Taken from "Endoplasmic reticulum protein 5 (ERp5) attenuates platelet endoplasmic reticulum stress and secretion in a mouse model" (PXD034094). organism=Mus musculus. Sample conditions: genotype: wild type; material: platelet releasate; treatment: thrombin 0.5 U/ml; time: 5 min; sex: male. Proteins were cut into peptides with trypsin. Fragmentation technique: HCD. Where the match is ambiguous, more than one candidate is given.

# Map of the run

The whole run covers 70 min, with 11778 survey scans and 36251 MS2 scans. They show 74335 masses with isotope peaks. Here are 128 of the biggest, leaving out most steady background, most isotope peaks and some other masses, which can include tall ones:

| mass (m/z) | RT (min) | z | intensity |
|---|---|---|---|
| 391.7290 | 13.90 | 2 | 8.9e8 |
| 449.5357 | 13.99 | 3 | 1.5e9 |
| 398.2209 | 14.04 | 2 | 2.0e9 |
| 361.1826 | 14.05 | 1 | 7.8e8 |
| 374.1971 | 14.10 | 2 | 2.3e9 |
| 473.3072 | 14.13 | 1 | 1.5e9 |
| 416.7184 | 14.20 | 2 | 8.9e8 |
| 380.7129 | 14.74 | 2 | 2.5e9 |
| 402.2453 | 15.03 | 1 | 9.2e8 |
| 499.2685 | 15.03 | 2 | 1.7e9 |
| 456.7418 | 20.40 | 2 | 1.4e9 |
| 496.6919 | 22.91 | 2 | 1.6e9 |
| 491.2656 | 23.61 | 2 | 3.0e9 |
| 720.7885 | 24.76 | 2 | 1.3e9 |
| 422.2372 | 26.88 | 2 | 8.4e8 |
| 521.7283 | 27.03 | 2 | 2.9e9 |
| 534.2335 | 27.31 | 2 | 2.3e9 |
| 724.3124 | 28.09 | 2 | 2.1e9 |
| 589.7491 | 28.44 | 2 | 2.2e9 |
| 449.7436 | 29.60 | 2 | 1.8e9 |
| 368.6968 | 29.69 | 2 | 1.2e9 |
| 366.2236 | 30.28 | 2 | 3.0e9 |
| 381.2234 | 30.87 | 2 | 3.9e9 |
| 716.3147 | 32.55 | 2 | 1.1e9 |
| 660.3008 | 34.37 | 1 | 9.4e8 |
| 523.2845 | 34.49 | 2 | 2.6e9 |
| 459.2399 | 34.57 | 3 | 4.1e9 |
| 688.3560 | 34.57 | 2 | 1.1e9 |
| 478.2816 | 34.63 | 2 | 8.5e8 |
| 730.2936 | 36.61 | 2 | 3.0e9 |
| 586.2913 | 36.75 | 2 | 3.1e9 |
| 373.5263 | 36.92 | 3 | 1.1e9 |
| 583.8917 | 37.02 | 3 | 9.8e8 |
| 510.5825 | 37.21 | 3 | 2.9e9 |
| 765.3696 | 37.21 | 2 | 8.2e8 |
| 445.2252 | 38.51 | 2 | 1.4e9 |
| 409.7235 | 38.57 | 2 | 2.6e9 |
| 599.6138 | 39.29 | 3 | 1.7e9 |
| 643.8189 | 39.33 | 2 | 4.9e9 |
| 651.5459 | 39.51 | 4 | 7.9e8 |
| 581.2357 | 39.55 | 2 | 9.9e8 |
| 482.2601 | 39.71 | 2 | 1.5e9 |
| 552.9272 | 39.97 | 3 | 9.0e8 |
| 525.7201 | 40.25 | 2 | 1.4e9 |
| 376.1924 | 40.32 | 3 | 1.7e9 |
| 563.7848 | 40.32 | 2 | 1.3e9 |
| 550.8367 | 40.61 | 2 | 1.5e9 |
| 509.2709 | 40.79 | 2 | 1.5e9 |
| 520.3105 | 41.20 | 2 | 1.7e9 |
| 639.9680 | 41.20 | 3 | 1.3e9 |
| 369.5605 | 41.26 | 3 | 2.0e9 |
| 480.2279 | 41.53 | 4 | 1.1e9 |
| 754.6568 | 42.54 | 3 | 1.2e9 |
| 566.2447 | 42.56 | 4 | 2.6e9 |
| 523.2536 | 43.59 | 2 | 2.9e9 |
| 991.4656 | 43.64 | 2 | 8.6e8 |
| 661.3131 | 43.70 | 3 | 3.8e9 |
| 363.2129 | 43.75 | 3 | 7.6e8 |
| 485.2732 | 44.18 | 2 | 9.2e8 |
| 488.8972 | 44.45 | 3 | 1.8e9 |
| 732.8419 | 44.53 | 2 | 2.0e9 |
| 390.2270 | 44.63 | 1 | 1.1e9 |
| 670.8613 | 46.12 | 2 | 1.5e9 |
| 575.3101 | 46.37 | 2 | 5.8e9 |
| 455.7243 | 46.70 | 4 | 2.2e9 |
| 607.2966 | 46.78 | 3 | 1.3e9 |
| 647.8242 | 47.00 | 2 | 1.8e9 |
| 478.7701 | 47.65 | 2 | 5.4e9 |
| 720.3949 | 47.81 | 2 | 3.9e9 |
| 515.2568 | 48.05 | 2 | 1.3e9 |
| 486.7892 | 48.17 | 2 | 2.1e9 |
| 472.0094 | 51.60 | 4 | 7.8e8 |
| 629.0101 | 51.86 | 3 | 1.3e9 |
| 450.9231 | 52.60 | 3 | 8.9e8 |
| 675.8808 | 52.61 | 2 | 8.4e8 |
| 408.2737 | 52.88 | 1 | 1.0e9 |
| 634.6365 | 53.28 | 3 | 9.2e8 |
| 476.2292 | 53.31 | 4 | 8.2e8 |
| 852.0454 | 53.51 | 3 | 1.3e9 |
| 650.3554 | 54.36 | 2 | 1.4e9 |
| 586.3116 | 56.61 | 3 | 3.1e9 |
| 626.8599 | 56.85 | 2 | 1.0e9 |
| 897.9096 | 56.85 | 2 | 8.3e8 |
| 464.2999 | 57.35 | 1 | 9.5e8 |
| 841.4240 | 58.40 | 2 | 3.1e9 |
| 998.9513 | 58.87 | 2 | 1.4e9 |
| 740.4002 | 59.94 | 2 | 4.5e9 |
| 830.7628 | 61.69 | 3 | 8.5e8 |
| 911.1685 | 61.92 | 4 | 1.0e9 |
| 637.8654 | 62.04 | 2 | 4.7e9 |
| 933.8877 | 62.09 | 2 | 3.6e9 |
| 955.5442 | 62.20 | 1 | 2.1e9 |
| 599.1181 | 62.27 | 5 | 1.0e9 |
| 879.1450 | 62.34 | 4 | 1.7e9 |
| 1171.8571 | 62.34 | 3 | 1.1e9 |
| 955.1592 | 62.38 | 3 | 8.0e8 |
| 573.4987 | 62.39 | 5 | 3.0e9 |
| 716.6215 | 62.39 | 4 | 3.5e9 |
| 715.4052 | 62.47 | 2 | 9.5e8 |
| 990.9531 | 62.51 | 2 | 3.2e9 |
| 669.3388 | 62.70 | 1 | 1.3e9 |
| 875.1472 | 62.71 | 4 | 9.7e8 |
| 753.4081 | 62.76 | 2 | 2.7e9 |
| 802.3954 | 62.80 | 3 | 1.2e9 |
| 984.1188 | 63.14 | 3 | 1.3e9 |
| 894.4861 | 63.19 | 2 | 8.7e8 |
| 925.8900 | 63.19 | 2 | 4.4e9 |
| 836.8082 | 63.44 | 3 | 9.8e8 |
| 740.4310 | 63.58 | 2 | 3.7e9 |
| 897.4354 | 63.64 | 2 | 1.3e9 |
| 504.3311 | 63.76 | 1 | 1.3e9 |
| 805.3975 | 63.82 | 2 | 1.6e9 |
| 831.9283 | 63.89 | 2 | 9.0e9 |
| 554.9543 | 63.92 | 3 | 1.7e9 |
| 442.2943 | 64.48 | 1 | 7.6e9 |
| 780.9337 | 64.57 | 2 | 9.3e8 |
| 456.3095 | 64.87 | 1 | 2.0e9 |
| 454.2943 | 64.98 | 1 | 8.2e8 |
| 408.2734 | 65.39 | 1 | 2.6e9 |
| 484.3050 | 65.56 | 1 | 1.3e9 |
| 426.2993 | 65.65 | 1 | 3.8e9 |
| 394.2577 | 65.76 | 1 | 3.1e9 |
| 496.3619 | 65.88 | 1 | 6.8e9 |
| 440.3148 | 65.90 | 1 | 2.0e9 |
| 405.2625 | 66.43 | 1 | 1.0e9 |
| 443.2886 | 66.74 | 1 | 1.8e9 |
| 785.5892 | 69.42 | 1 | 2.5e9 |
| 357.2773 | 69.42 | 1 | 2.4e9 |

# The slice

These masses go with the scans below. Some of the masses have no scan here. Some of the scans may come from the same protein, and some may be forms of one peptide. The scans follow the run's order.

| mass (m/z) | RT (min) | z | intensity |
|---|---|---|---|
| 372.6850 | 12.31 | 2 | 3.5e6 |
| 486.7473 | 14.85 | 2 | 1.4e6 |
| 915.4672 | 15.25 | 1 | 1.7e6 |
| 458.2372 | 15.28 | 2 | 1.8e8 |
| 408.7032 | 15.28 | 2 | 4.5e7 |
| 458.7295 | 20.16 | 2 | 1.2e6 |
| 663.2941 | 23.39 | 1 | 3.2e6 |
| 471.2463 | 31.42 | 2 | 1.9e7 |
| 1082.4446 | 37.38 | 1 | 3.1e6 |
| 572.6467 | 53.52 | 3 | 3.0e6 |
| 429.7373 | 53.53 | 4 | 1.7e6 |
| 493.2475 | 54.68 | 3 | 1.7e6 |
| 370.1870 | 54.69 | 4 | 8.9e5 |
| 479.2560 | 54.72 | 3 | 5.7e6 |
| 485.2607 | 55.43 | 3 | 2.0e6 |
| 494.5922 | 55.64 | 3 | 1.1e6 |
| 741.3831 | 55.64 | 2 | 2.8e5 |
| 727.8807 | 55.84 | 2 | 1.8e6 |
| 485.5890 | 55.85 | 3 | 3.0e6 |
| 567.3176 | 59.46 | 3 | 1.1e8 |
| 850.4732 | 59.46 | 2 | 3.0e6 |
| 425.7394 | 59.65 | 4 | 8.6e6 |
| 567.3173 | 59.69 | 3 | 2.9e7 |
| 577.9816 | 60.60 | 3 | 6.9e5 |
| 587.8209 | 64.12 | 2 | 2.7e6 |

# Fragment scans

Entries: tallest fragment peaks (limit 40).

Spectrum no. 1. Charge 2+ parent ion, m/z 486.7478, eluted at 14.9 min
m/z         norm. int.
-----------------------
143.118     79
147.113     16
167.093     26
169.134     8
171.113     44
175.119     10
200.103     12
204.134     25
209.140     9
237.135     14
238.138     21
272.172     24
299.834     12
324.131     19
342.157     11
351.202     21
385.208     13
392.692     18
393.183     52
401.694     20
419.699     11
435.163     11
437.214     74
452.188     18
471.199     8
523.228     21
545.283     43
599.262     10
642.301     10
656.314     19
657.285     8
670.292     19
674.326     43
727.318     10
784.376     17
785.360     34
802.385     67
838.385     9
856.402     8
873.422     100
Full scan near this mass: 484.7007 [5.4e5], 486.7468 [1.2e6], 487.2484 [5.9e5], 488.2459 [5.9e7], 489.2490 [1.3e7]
Assigned peaks: 147.113 -> y1 +K, 204.134 -> y2 +G, 351.202 -> y3 +F, 545.283 -> y4 +H[Carbamidomethyl], 674.326 -> y5 +E, 802.385 -> y6 +Q, 401.694 -> y6++, 873.422 -> y7 +A, 437.214 -> y7++, 171.113 -> b2 +VA, 656.314 -> y5-H2O, 784.376 -> y6-H2O, 785.360 -> y6-NH3, 392.692 -> y6-H2O++, 393.183 -> y6-NH3++, 856.402 -> y7-NH3, 143.118 -> a2, 200.103 -> AQ internal, 324.131 -> EH[Carbamidomethyl] internal, 342.157 -> H[Carbamidomethyl]F internal, 452.188 -> QEH[Carbamidomethyl] internal, 471.199 -> EH[Carbamidomethyl]F internal, 523.228 -> AQEH[Carbamidomethyl] internal
Best candidate: VAQEH[Carbamidomethyl]FGK (prob. 75%); alternatively anything else (prob. 25%)
Protein: Serotransferrin (Tf, Q921I1) (or a close relative), if the peptide is right

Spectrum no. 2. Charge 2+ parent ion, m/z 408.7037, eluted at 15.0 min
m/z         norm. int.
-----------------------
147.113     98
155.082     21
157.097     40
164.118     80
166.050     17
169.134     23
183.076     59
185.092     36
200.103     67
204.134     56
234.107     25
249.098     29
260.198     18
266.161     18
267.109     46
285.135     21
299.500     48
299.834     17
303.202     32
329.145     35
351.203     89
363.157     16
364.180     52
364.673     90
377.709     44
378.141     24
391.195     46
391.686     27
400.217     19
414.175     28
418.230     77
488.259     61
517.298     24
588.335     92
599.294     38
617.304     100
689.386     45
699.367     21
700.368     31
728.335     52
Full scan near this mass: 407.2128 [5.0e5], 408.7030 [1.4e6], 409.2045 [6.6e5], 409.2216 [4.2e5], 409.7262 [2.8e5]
Assigned peaks: 147.113 -> y1 +K, 204.134 -> y2 +G, 351.203 -> y3 +F, 488.259 -> y4 +H, 617.304 -> y5 +E, 200.103 -> b2 +AQ, 329.145 -> b3 +E, 599.294 -> y5-H2O, 728.335 -> y6-NH3, 364.180 -> y6-H2O++, 364.673 -> y6-NH3++, 183.076 -> b2-NH3, 249.098 -> EH-H2O internal, 267.109 -> EH internal, 285.135 -> HF internal, 414.175 -> EHF internal
Best candidate: AQEHFGK (prob. 98%)
Protein: Serotransferrin (Tf, Q921I1) (or a close relative)

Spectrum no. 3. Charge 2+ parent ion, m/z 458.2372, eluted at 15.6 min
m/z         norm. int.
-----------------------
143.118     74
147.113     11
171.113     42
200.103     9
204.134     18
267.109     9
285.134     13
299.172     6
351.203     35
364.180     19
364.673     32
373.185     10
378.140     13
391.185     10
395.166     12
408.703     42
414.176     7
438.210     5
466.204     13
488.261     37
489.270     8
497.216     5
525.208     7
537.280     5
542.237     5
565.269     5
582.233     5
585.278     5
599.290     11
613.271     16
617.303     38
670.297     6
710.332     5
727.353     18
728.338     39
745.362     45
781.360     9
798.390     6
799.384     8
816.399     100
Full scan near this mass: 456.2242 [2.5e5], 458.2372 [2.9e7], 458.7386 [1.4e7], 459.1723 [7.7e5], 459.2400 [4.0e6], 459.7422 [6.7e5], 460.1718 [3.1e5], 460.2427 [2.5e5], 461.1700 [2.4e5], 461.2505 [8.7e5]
Against scan 2, this peptide measures about 99.07 Da heavier. The two peak together, so the shorter may have broken off the longer in the ion source. Shared peaks include scan 2's y1, y2, y3, y4 and y5. Shifted by that mass: scan 2's b2 to 299.172 (b3 here).
Assigned peaks: 147.113 -> y1 +K, 204.134 -> y2 +G, 351.203 -> y3 +F, 488.261 -> y4 +H, 617.303 -> y5 +E, 745.362 -> y6 +Q, 373.185 -> y6++, 816.399 -> y7 +A, 408.703 -> y7++, 171.113 -> b2 +VA, 299.172 -> b3 +Q, 565.269 -> b5 +EH, 599.290 -> y5-H2O, 727.353 -> y6-H2O, 728.338 -> y6-NH3, 364.180 -> y6-H2O++, 364.673 -> y6-NH3++, 798.390 -> y7-H2O, 143.118 -> a2, 537.280 -> a5, 200.103 -> AQ internal, 267.109 -> EH internal, 285.134 -> HF internal, 395.166 -> QEH internal, 414.176 -> EHF internal, 466.204 -> AQEH internal, 542.237 -> QEHF internal
Best candidate: VAQEHFGK (prob. 99%)
Protein: Serotransferrin (Tf, Q921I1) (or a close relative)

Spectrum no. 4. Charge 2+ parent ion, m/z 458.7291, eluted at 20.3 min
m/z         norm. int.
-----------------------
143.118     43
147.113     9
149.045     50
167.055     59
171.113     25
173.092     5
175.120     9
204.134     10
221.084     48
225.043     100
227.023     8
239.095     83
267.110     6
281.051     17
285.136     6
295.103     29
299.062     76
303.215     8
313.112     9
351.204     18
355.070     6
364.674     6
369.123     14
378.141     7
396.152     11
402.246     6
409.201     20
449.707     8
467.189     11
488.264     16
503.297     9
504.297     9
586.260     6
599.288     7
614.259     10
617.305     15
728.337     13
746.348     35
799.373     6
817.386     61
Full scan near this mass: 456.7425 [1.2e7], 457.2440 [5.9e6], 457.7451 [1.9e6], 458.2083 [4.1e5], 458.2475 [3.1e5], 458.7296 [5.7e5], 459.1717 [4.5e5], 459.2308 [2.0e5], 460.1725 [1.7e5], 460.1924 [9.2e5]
Against scan 3, the neutral mass is about 0.98 Da heavier. Shared peaks include that scan's b2, y1, y2, y3, y4 and y5. Moved by the same mass, divided by the ion's charge: that scan's y6 to 746.348, y7 to 817.386, y7++ to 409.201.
Assigned peaks: 147.113 -> y1 +K, 204.134 -> y2 +G, 351.204 -> y3 +F, 488.264 -> y4 +H, 617.305 -> y5 +E, 746.348 -> y6 +Q[Deamidated], 817.386 -> y7 +A, 409.201 -> y7++, 171.113 -> b2 +VA, 599.288 -> y5-H2O, 728.337 -> y6-H2O, 364.674 -> y6-H2O++, 799.373 -> y7-H2O, 143.118 -> a2, 378.141 -> Q[Deamidated]EH-H2O internal, 396.152 -> Q[Deamidated]EH internal, 467.189 -> AQ[Deamidated]EH internal
Best candidate: VAQ[Deamidated]EHFGK (prob. 99%)
Protein: Serotransferrin (Tf, Q921I1) (or a close relative)

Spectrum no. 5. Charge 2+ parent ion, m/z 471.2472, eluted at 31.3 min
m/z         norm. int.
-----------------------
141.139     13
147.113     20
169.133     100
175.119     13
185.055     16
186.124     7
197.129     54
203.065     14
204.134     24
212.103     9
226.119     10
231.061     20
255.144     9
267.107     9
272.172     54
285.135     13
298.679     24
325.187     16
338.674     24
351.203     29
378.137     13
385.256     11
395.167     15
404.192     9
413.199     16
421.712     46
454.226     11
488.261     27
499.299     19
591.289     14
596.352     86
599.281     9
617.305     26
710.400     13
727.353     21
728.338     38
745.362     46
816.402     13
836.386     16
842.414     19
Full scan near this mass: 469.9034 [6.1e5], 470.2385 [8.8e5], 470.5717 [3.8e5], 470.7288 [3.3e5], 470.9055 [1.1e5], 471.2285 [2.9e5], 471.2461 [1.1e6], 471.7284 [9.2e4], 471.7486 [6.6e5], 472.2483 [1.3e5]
Assigned peaks: 147.113 -> y1 +K, 204.134 -> y2 +G, 351.203 -> y3 +F, 488.261 -> y4 +H, 617.305 -> y5 +E, 745.362 -> y6 +Q, 816.402 -> y7 +A, 197.129 -> b2 +[Delta:H(2)C(2)]-VA, 325.187 -> b3 +Q, 454.226 -> b4 +E, 591.289 -> b5 +H, 186.124 -> y2-H2O, 727.353 -> y6-H2O, 728.338 -> y6-NH3, 169.133 -> a2, 267.107 -> EH internal, 285.135 -> HF internal, 395.167 -> QEH internal
Best candidate: [Delta:H(2)C(2)]-VAQEHFGK (prob. 30%); alternatively anything else (prob. 70%)
Protein: Serotransferrin (Tf, Q921I1) (or a close relative), if the peptide is right

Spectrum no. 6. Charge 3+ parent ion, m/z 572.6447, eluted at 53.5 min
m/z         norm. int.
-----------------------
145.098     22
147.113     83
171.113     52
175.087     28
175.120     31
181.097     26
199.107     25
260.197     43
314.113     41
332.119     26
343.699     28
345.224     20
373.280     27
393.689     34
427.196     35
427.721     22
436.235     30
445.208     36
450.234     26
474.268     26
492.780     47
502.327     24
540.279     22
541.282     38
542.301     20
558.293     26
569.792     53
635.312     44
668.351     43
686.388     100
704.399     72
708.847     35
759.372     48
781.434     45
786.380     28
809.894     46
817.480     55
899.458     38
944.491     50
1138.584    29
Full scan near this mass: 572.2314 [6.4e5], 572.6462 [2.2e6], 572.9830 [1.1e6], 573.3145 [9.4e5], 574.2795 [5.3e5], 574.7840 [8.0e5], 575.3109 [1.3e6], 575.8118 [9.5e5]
Assigned peaks: 147.113 -> y1 +K, 260.197 -> y2 +L, 373.280 -> y3 +I, 502.327 -> y4 +E, 704.399 -> y5 +W[Oxidation], 817.480 -> y6 +I, 542.301 -> b5, 786.380 -> b7 +ED, 393.689 -> b7++, 899.458 -> b8 +L, 450.234 -> b8++, 686.388 -> y5-H2O, 343.699 -> y5-H2O++, 427.196 -> IW[Oxidation]E-H2O internal, 445.208 -> IW[Oxidation]E internal, 558.293 -> LIW[Oxidation]E internal
Best candidate: KNNGKEDLIW[Oxidation]EILK (prob. 90%)
Protein: Serotransferrin (Tf, Q921I1)

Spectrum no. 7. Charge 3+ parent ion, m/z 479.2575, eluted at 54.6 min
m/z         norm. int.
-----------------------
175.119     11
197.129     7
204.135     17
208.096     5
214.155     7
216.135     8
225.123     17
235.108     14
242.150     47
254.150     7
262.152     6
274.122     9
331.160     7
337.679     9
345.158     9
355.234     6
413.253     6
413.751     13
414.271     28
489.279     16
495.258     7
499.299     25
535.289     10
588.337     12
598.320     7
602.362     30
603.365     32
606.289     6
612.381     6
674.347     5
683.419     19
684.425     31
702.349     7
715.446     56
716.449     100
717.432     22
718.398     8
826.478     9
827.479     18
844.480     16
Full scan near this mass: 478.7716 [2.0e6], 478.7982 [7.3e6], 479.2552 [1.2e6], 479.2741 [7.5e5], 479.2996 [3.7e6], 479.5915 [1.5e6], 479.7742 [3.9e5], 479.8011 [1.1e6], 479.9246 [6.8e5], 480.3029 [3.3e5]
Assigned peaks: 204.135 -> y2 +GK, 414.271 -> y4 +PL, 242.150 -> y5++ +S[Dehydrated], 216.135 -> b2 +SK, 331.160 -> b3 +D, 606.289 -> b5 +FQ, 702.349 -> b6-NH3
Best candidate: SKDFQLFSS[Dehydrated]PLGK (prob. 40%); alternatively SKDFQLFS[Dehydrated]SPLGK (prob. 25%); alternatively anything else (prob. 35%)
Same sequence; the site is what is uncertain.
Protein: Serotransferrin (Tf, Q921I1), if the peptide is right

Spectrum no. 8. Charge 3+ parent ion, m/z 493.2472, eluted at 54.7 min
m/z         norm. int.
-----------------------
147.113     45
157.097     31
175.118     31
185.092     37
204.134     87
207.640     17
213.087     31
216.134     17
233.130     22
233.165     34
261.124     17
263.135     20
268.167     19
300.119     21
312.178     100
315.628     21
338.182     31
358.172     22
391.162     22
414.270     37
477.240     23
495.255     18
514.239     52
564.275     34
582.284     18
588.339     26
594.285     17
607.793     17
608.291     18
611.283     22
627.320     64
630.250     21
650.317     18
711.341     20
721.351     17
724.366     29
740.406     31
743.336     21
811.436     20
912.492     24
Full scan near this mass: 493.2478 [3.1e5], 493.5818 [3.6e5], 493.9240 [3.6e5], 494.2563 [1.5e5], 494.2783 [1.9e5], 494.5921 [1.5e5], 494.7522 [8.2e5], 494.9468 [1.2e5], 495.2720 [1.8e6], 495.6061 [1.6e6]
Assigned peaks: 147.113 -> y1 +K, 204.134 -> y2 +G, 414.270 -> y4 +PL, 207.640 -> y4++, 588.339 -> y6 +SS, 216.134 -> b2 +SK, 630.250 -> b5 +D[Cation:Al]FQ, 315.628 -> b5++, 743.336 -> b6 +L, 268.167 -> PLG internal
Best candidate: SKDFQLFSSPLGK plus an aluminium ion in place of three protons (+23.958 Da), site not determined (prob. 90%)
Protein: Serotransferrin (Tf, Q921I1)

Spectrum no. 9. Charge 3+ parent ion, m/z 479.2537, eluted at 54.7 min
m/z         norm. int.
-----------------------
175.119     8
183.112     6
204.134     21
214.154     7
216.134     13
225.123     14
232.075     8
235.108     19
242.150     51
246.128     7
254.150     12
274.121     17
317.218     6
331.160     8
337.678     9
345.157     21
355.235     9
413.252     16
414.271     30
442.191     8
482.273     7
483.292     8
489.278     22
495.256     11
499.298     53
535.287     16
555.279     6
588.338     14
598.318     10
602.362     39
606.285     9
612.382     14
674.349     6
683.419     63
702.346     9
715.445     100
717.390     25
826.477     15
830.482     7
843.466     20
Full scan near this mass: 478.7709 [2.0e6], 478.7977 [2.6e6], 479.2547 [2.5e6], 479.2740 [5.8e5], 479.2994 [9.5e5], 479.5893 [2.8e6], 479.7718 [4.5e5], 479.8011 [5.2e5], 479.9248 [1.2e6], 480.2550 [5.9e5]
Against scan 8, this peptide measures about 41.98 Da lighter. Recurring here: scan 8's b2, y2 and y4.
Assigned peaks: 204.134 -> y2 +GK, 317.218 -> y3 +L, 414.271 -> y4 +P, 483.292 -> y5 +S[Dehydrated], 242.150 -> y5++, 717.390 -> y7 +FS, 830.482 -> y8 +L, 216.134 -> b2 +SK, 331.160 -> b3 +D, 606.285 -> b5 +FQ, 702.346 -> b6-NH3
Best candidate: SKDFQLFSS[Dehydrated]PLGK (prob. 70%); alternatively SKDFQLFS[Dehydrated]SPLGK (prob. 10%); alternatively anything else (prob. 20%)
Same sequence; the site is what is uncertain.
Protein: Serotransferrin (Tf, Q921I1), if the peptide is right

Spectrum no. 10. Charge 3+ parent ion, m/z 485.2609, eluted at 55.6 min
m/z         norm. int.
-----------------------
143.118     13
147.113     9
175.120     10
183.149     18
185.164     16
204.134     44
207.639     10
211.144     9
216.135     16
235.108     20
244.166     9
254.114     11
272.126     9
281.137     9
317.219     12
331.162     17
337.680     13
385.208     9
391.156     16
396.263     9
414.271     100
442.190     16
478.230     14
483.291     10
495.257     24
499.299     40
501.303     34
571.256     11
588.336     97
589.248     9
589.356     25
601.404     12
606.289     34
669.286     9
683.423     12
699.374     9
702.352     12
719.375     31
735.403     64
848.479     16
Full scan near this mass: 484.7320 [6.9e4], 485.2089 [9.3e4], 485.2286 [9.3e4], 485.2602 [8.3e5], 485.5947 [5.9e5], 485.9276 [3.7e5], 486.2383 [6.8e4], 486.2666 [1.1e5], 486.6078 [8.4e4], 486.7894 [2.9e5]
Relative to scan 8, this peptide measures about 23.96 Da lighter. Shared peaks include scan 8's b2, y1, y2, y4, y4++ and y6. Moved by the same mass: scan 8's b5 to 606.289, b6 to 719.375.
Assigned peaks: 147.113 -> y1 +K, 204.134 -> y2 +G, 317.219 -> y3 +L, 414.271 -> y4 +P, 207.639 -> y4++, 501.303 -> y5 +S, 588.336 -> y6 +S, 735.403 -> y7 +F, 216.135 -> b2 +SK, 331.162 -> b3 +D, 478.230 -> b4 +F, 606.289 -> b5 +Q, 719.375 -> b6 +L, 396.263 -> y4-H2O, 483.291 -> y5-H2O, 702.352 -> b6-NH3, 183.149 -> PL-CO internal, 211.144 -> PL internal, 235.108 -> FS internal, 254.114 -> SSP-H2O internal, 272.126 -> SSP internal, 385.208 -> SSPL internal
Best candidate: SKDFQLFSSPLGK (prob. 99%)
Protein: Serotransferrin (Tf, Q921I1)

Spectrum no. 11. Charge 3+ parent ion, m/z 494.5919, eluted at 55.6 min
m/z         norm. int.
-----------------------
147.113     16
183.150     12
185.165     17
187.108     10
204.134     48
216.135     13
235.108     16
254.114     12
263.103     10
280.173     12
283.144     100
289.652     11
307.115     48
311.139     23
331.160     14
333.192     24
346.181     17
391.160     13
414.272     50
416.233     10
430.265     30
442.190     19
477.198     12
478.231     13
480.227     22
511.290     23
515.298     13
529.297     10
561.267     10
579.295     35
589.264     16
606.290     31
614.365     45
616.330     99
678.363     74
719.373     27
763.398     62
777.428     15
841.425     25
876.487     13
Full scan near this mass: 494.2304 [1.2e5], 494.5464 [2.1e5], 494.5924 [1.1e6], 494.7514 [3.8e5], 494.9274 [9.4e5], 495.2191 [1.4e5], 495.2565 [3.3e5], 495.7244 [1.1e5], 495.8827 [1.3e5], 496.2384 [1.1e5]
Against scan 10, the neutral mass is about 27.99 Da heavier. Shared peaks include scan 10's b2, b3, b4, b5, b6, y1, y2 and y4. Moved by the same mass: that scan's y5 to 529.297, y6 to 616.330, y7 to 763.398.
Assigned peaks: 147.113 -> y1 +K, 204.134 -> y2 +G, 414.272 -> y4 +PL, 529.297 -> y5 +S[Formyl], 616.330 -> y6 +S, 763.398 -> y7 +F, 876.487 -> y8 +L, 216.135 -> b2 +SK, 331.160 -> b3 +D, 478.231 -> b4 +F, 606.290 -> b5 +Q, 719.373 -> b6 +L, 187.108 -> y2-NH3, 511.290 -> y5-H2O, 589.264 -> b5-NH3, 235.108 -> FS internal, 263.103 -> DF internal, 391.160 -> DFQ internal
Best candidate: SKDFQLFSS[Formyl]PLGK (prob. 90%)
Protein: Serotransferrin (Tf, Q921I1)

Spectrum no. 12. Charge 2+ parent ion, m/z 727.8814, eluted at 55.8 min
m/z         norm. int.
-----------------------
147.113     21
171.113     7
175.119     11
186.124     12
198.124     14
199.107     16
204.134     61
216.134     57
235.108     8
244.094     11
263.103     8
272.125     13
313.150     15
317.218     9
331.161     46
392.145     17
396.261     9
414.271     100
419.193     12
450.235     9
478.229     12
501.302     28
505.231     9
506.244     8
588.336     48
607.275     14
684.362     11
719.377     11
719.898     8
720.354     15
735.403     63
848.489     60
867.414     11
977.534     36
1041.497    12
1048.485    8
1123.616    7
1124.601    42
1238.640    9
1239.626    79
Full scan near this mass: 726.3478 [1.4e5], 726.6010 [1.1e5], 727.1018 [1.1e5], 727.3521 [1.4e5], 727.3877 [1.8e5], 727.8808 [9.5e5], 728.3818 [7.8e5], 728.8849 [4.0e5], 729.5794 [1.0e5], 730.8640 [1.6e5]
Compared with scan 10, the neutral mass is about 0.99 Da heavier. Shared peaks include that scan's b4, y1, y2, y3, y4, y5, y6 and y7. Moved by the same mass: that scan's b5 to 607.275, b6 to 720.354.
Assigned peaks: 147.113 -> y1 +K, 204.134 -> y2 +G, 317.218 -> y3 +L, 414.271 -> y4 +P, 501.302 -> y5 +S, 588.336 -> y6 +S, 735.403 -> y7 +F, 848.489 -> y8 +L, 977.534 -> y9 +Q[Deamidated], 1124.601 -> y10 +F, 1239.626 -> y11 +D, 684.362 -> y12++ +K, 216.134 -> b2 +SK, 331.161 -> b3 +D, 478.229 -> b4 +F, 607.275 -> b5 +Q[Deamidated], 720.354 -> b6 +L, 867.414 -> b7 +F, 1041.497 -> b9 +SS, 186.124 -> y2-H2O, 396.261 -> y4-H2O, 198.124 -> b2-H2O, 199.107 -> b2-NH3, 313.150 -> b3-H2O, 450.235 -> a4, 171.113 -> LG internal, 235.108 -> FS internal, 263.103 -> DF internal, 272.125 -> SSP internal, 392.145 -> DFQ[Deamidated] internal, 419.193 -> FSSP internal, 505.231 -> DFQ[Deamidated]L internal
Best candidate: SKDFQ[Deamidated]LFSSPLGK (prob. 99%)
Protein: Serotransferrin (Tf, Q921I1)

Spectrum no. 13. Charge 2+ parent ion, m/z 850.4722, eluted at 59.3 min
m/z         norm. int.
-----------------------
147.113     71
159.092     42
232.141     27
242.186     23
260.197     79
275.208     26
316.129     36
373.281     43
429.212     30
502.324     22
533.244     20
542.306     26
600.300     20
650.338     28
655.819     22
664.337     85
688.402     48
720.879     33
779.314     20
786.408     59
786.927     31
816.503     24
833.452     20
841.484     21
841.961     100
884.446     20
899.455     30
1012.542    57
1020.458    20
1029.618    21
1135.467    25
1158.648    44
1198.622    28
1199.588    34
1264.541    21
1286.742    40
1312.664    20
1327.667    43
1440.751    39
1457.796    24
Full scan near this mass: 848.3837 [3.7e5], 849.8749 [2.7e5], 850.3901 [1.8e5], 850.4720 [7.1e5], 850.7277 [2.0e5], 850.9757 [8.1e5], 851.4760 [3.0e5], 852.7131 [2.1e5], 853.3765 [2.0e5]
Against scan 6, the neutral mass is about 15.98 Da lighter. Shared peaks include that scan's b5, b8, y1, y2, y3 and y4. Shifted by that mass: that scan's y5 to 688.402.
Assigned peaks: 147.113 -> y1 +K, 260.197 -> y2 +L, 373.281 -> y3 +I, 502.324 -> y4 +E, 688.402 -> y5 +W, 1158.648 -> y9, 1286.742 -> y10 +K, 1457.796 -> y12 +NG, 542.306 -> b5, 899.455 -> b8 +EDL, 1012.542 -> b9 +I, 1198.622 -> b10 +W, 1327.667 -> b11 +E, 664.337 -> b11++, 1440.751 -> b12 +I, 720.879 -> b12++, 242.186 -> y2-H2O, 655.819 -> b11-NH3++, 841.961 -> precursor-NH3++, 316.129 -> WE internal, 429.212 -> IWE internal, 159.092 -> imm. W
Best candidate: KNNGKEDLIWEILK (prob. 99%)
Protein: Serotransferrin (Tf, Q921I1)

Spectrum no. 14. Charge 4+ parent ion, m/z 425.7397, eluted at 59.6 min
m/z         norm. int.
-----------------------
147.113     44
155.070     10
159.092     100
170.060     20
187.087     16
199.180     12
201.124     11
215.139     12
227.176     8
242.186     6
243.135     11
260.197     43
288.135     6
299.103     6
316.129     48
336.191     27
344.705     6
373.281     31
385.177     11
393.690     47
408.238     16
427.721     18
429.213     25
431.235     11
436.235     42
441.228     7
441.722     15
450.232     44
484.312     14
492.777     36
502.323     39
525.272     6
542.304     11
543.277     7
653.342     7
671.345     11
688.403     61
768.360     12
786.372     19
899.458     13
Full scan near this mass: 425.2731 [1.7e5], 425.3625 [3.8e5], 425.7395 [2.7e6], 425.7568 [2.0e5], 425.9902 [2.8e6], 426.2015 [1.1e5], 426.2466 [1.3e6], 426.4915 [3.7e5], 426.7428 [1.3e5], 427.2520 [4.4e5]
Same neutral mass as scan 13, at another charge and at about the same time. Shared peaks include scan 13's b5, b8, y1, y2, y3, y4 and y5.
Assigned peaks: 147.113 -> y1 +K, 260.197 -> y2 +L, 373.281 -> y3 +I, 502.323 -> y4 +E, 688.403 -> y5 +W, 344.705 -> y5++, 542.304 -> b5, 671.345 -> b6 +E, 786.372 -> b7 +D, 393.690 -> b7++, 899.458 -> b8 +L, 450.232 -> b8++, 242.186 -> y2-H2O, 484.312 -> y4-H2O, 336.191 -> y5-NH3++, 525.272 -> b5-NH3, 653.342 -> b6-H2O, 768.360 -> b7-H2O, 385.177 -> b7-NH3++, 441.228 -> b8-H2O++, 441.722 -> b8-NH3++, 199.180 -> LI-CO internal, 215.139 -> EI-CO internal, 227.176 -> LI internal, 243.135 -> EI internal, 288.135 -> WE-CO internal, 316.129 -> WE internal, 429.213 -> IWE internal, 159.092 -> imm. W
Best candidate: KNNGKEDLIWEILK (prob. 99%)
Protein: Serotransferrin (Tf, Q921I1)

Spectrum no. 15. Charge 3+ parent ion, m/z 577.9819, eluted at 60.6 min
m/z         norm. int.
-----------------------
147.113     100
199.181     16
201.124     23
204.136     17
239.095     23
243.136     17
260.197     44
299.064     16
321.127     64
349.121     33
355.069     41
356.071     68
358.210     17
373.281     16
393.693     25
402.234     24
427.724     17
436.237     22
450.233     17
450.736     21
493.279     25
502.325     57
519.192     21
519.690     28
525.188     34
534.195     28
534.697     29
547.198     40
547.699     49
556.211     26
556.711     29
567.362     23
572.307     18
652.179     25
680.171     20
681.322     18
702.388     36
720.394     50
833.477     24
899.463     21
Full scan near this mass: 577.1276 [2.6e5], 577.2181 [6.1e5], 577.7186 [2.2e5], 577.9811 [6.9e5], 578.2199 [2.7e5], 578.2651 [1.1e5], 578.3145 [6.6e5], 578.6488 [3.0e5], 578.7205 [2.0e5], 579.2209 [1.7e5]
Compared with scan 13, the neutral mass is about 31.99 Da heavier. Shared peaks include scan 13's b8, y1, y2, y3 and y4. Moved by the same mass: that scan's y5 to 720.394.
Assigned peaks: 147.113 -> y1 +K, 260.197 -> y2 +L, 373.281 -> y3 +I, 502.325 -> y4 +E, 720.394 -> y5 +W[Dioxidation], 833.477 -> y6 +I, 393.693 -> b7++, 899.463 -> b8 +L, 450.233 -> b8++, 702.388 -> y5-H2O, 572.307 -> precursor-NH3+++
Best candidate: KNNGKEDLIW[Dioxidation]EILK (prob. 90%)
Protein: Serotransferrin (Tf, Q921I1)

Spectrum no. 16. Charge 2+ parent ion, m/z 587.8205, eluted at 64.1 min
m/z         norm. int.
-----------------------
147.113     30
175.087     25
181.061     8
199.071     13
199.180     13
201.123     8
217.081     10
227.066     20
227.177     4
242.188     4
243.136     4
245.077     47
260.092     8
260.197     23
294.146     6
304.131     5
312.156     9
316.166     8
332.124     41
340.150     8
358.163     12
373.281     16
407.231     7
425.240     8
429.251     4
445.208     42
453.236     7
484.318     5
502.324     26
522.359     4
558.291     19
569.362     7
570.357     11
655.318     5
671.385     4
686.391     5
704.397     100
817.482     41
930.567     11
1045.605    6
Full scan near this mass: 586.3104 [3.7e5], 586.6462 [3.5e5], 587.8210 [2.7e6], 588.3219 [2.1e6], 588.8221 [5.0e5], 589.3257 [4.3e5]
Against scan 6, this peptide measures about 541.29 Da lighter. The peaks in common include that scan's y1, y2, y3, y4, y5 and y6. Moved by the same mass: that scan's b8 to 358.163 (b3 here).
Assigned peaks: 147.113 -> y1 +K, 260.197 -> y2 +L, 373.281 -> y3 +I, 502.324 -> y4 +E, 704.397 -> y5 +W[Oxidation], 817.482 -> y6 +I, 930.567 -> y7 +L, 245.077 -> b2 +ED, 358.163 -> b3 +L, 242.188 -> y2-H2O, 484.318 -> y4-H2O, 686.391 -> y5-H2O, 227.066 -> b2-H2O, 340.150 -> b3-H2O, 453.236 -> b4-H2O, 217.081 -> a2, 199.180 -> LI-CO internal, 227.177 -> LI internal, 243.136 -> EI internal, 304.131 -> W[Oxidation]E-CO internal, 316.166 -> IW[Oxidation] internal, 332.124 -> W[Oxidation]E internal, 429.251 -> LIW[Oxidation] internal, 445.208 -> IW[Oxidation]E internal, 558.291 -> LIW[Oxidation]E internal
Best candidate: EDLIW[Oxidation]EILK (prob. 90%)
Protein: Serotransferrin (Tf, Q921I1)

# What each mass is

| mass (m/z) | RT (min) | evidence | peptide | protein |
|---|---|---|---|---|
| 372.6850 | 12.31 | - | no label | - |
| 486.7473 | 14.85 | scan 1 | VAQEH[Carbamidomethyl]FGK (uncertain) | Tf (or a close relative), if the peptide is right |
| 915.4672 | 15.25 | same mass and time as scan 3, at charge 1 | VAQEHFGK | Tf (or a close relative) |
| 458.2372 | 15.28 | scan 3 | VAQEHFGK | Tf (or a close relative) |
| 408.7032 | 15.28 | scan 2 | AQEHFGK | Tf (or a close relative) |
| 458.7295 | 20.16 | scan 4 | VAQ[Deamidated]EHFGK | Tf (or a close relative) |
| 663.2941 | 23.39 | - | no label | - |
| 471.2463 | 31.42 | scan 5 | [Delta:H(2)C(2)]-VAQEHFGK (only a guess) | Tf (or a close relative), if the peptide is right |
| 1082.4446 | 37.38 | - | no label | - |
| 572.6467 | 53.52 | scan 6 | KNNGKEDLIW[Oxidation]EILK | Tf |
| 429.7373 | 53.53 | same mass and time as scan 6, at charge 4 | KNNGKEDLIW[Oxidation]EILK | Tf |
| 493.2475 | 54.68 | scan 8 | SKDFQLFSSPLGK with an aluminium ion in place of three protons (+23.958 Da) (unlocalised) | Tf |
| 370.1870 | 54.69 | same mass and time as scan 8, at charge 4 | SKDFQLFSSPLGK with an aluminium ion in place of three protons (+23.958 Da) (unlocalised) | Tf |
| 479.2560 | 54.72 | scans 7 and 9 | SKDFQLFSS[Dehydrated]PLGK (uncertain) | Tf, if the peptide is right |
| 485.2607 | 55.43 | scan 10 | SKDFQLFSSPLGK | Tf |
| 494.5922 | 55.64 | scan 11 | SKDFQLFSS[Formyl]PLGK | Tf |
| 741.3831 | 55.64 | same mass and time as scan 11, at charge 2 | SKDFQLFSS[Formyl]PLGK | Tf |
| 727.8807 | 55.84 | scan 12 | SKDFQ[Deamidated]LFSSPLGK | Tf |
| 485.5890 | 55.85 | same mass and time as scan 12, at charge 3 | SKDFQ[Deamidated]LFSSPLGK | Tf |
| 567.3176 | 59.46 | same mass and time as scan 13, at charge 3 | KNNGKEDLIWEILK | Tf |
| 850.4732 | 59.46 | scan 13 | KNNGKEDLIWEILK | Tf |
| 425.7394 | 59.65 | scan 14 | KNNGKEDLIWEILK | Tf |
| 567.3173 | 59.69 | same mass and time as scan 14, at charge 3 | KNNGKEDLIWEILK | Tf |
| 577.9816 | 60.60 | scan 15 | KNNGKEDLIW[Dioxidation]EILK | Tf |
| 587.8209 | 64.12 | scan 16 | EDLIW[Oxidation]EILK | Tf |

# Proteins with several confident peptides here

- Scans 2, 3, 4, 6, 8, 10, 11, 12, 13, 14, 15 and 16: 5 peptides of Serotransferrin (Tf, Q921I1). These scans cover residues 274-295 and 298-310 of its 697 residues. 2 of the peptides could also come from a close relative. Scans 1, 5, 7 and 9 may belong here too.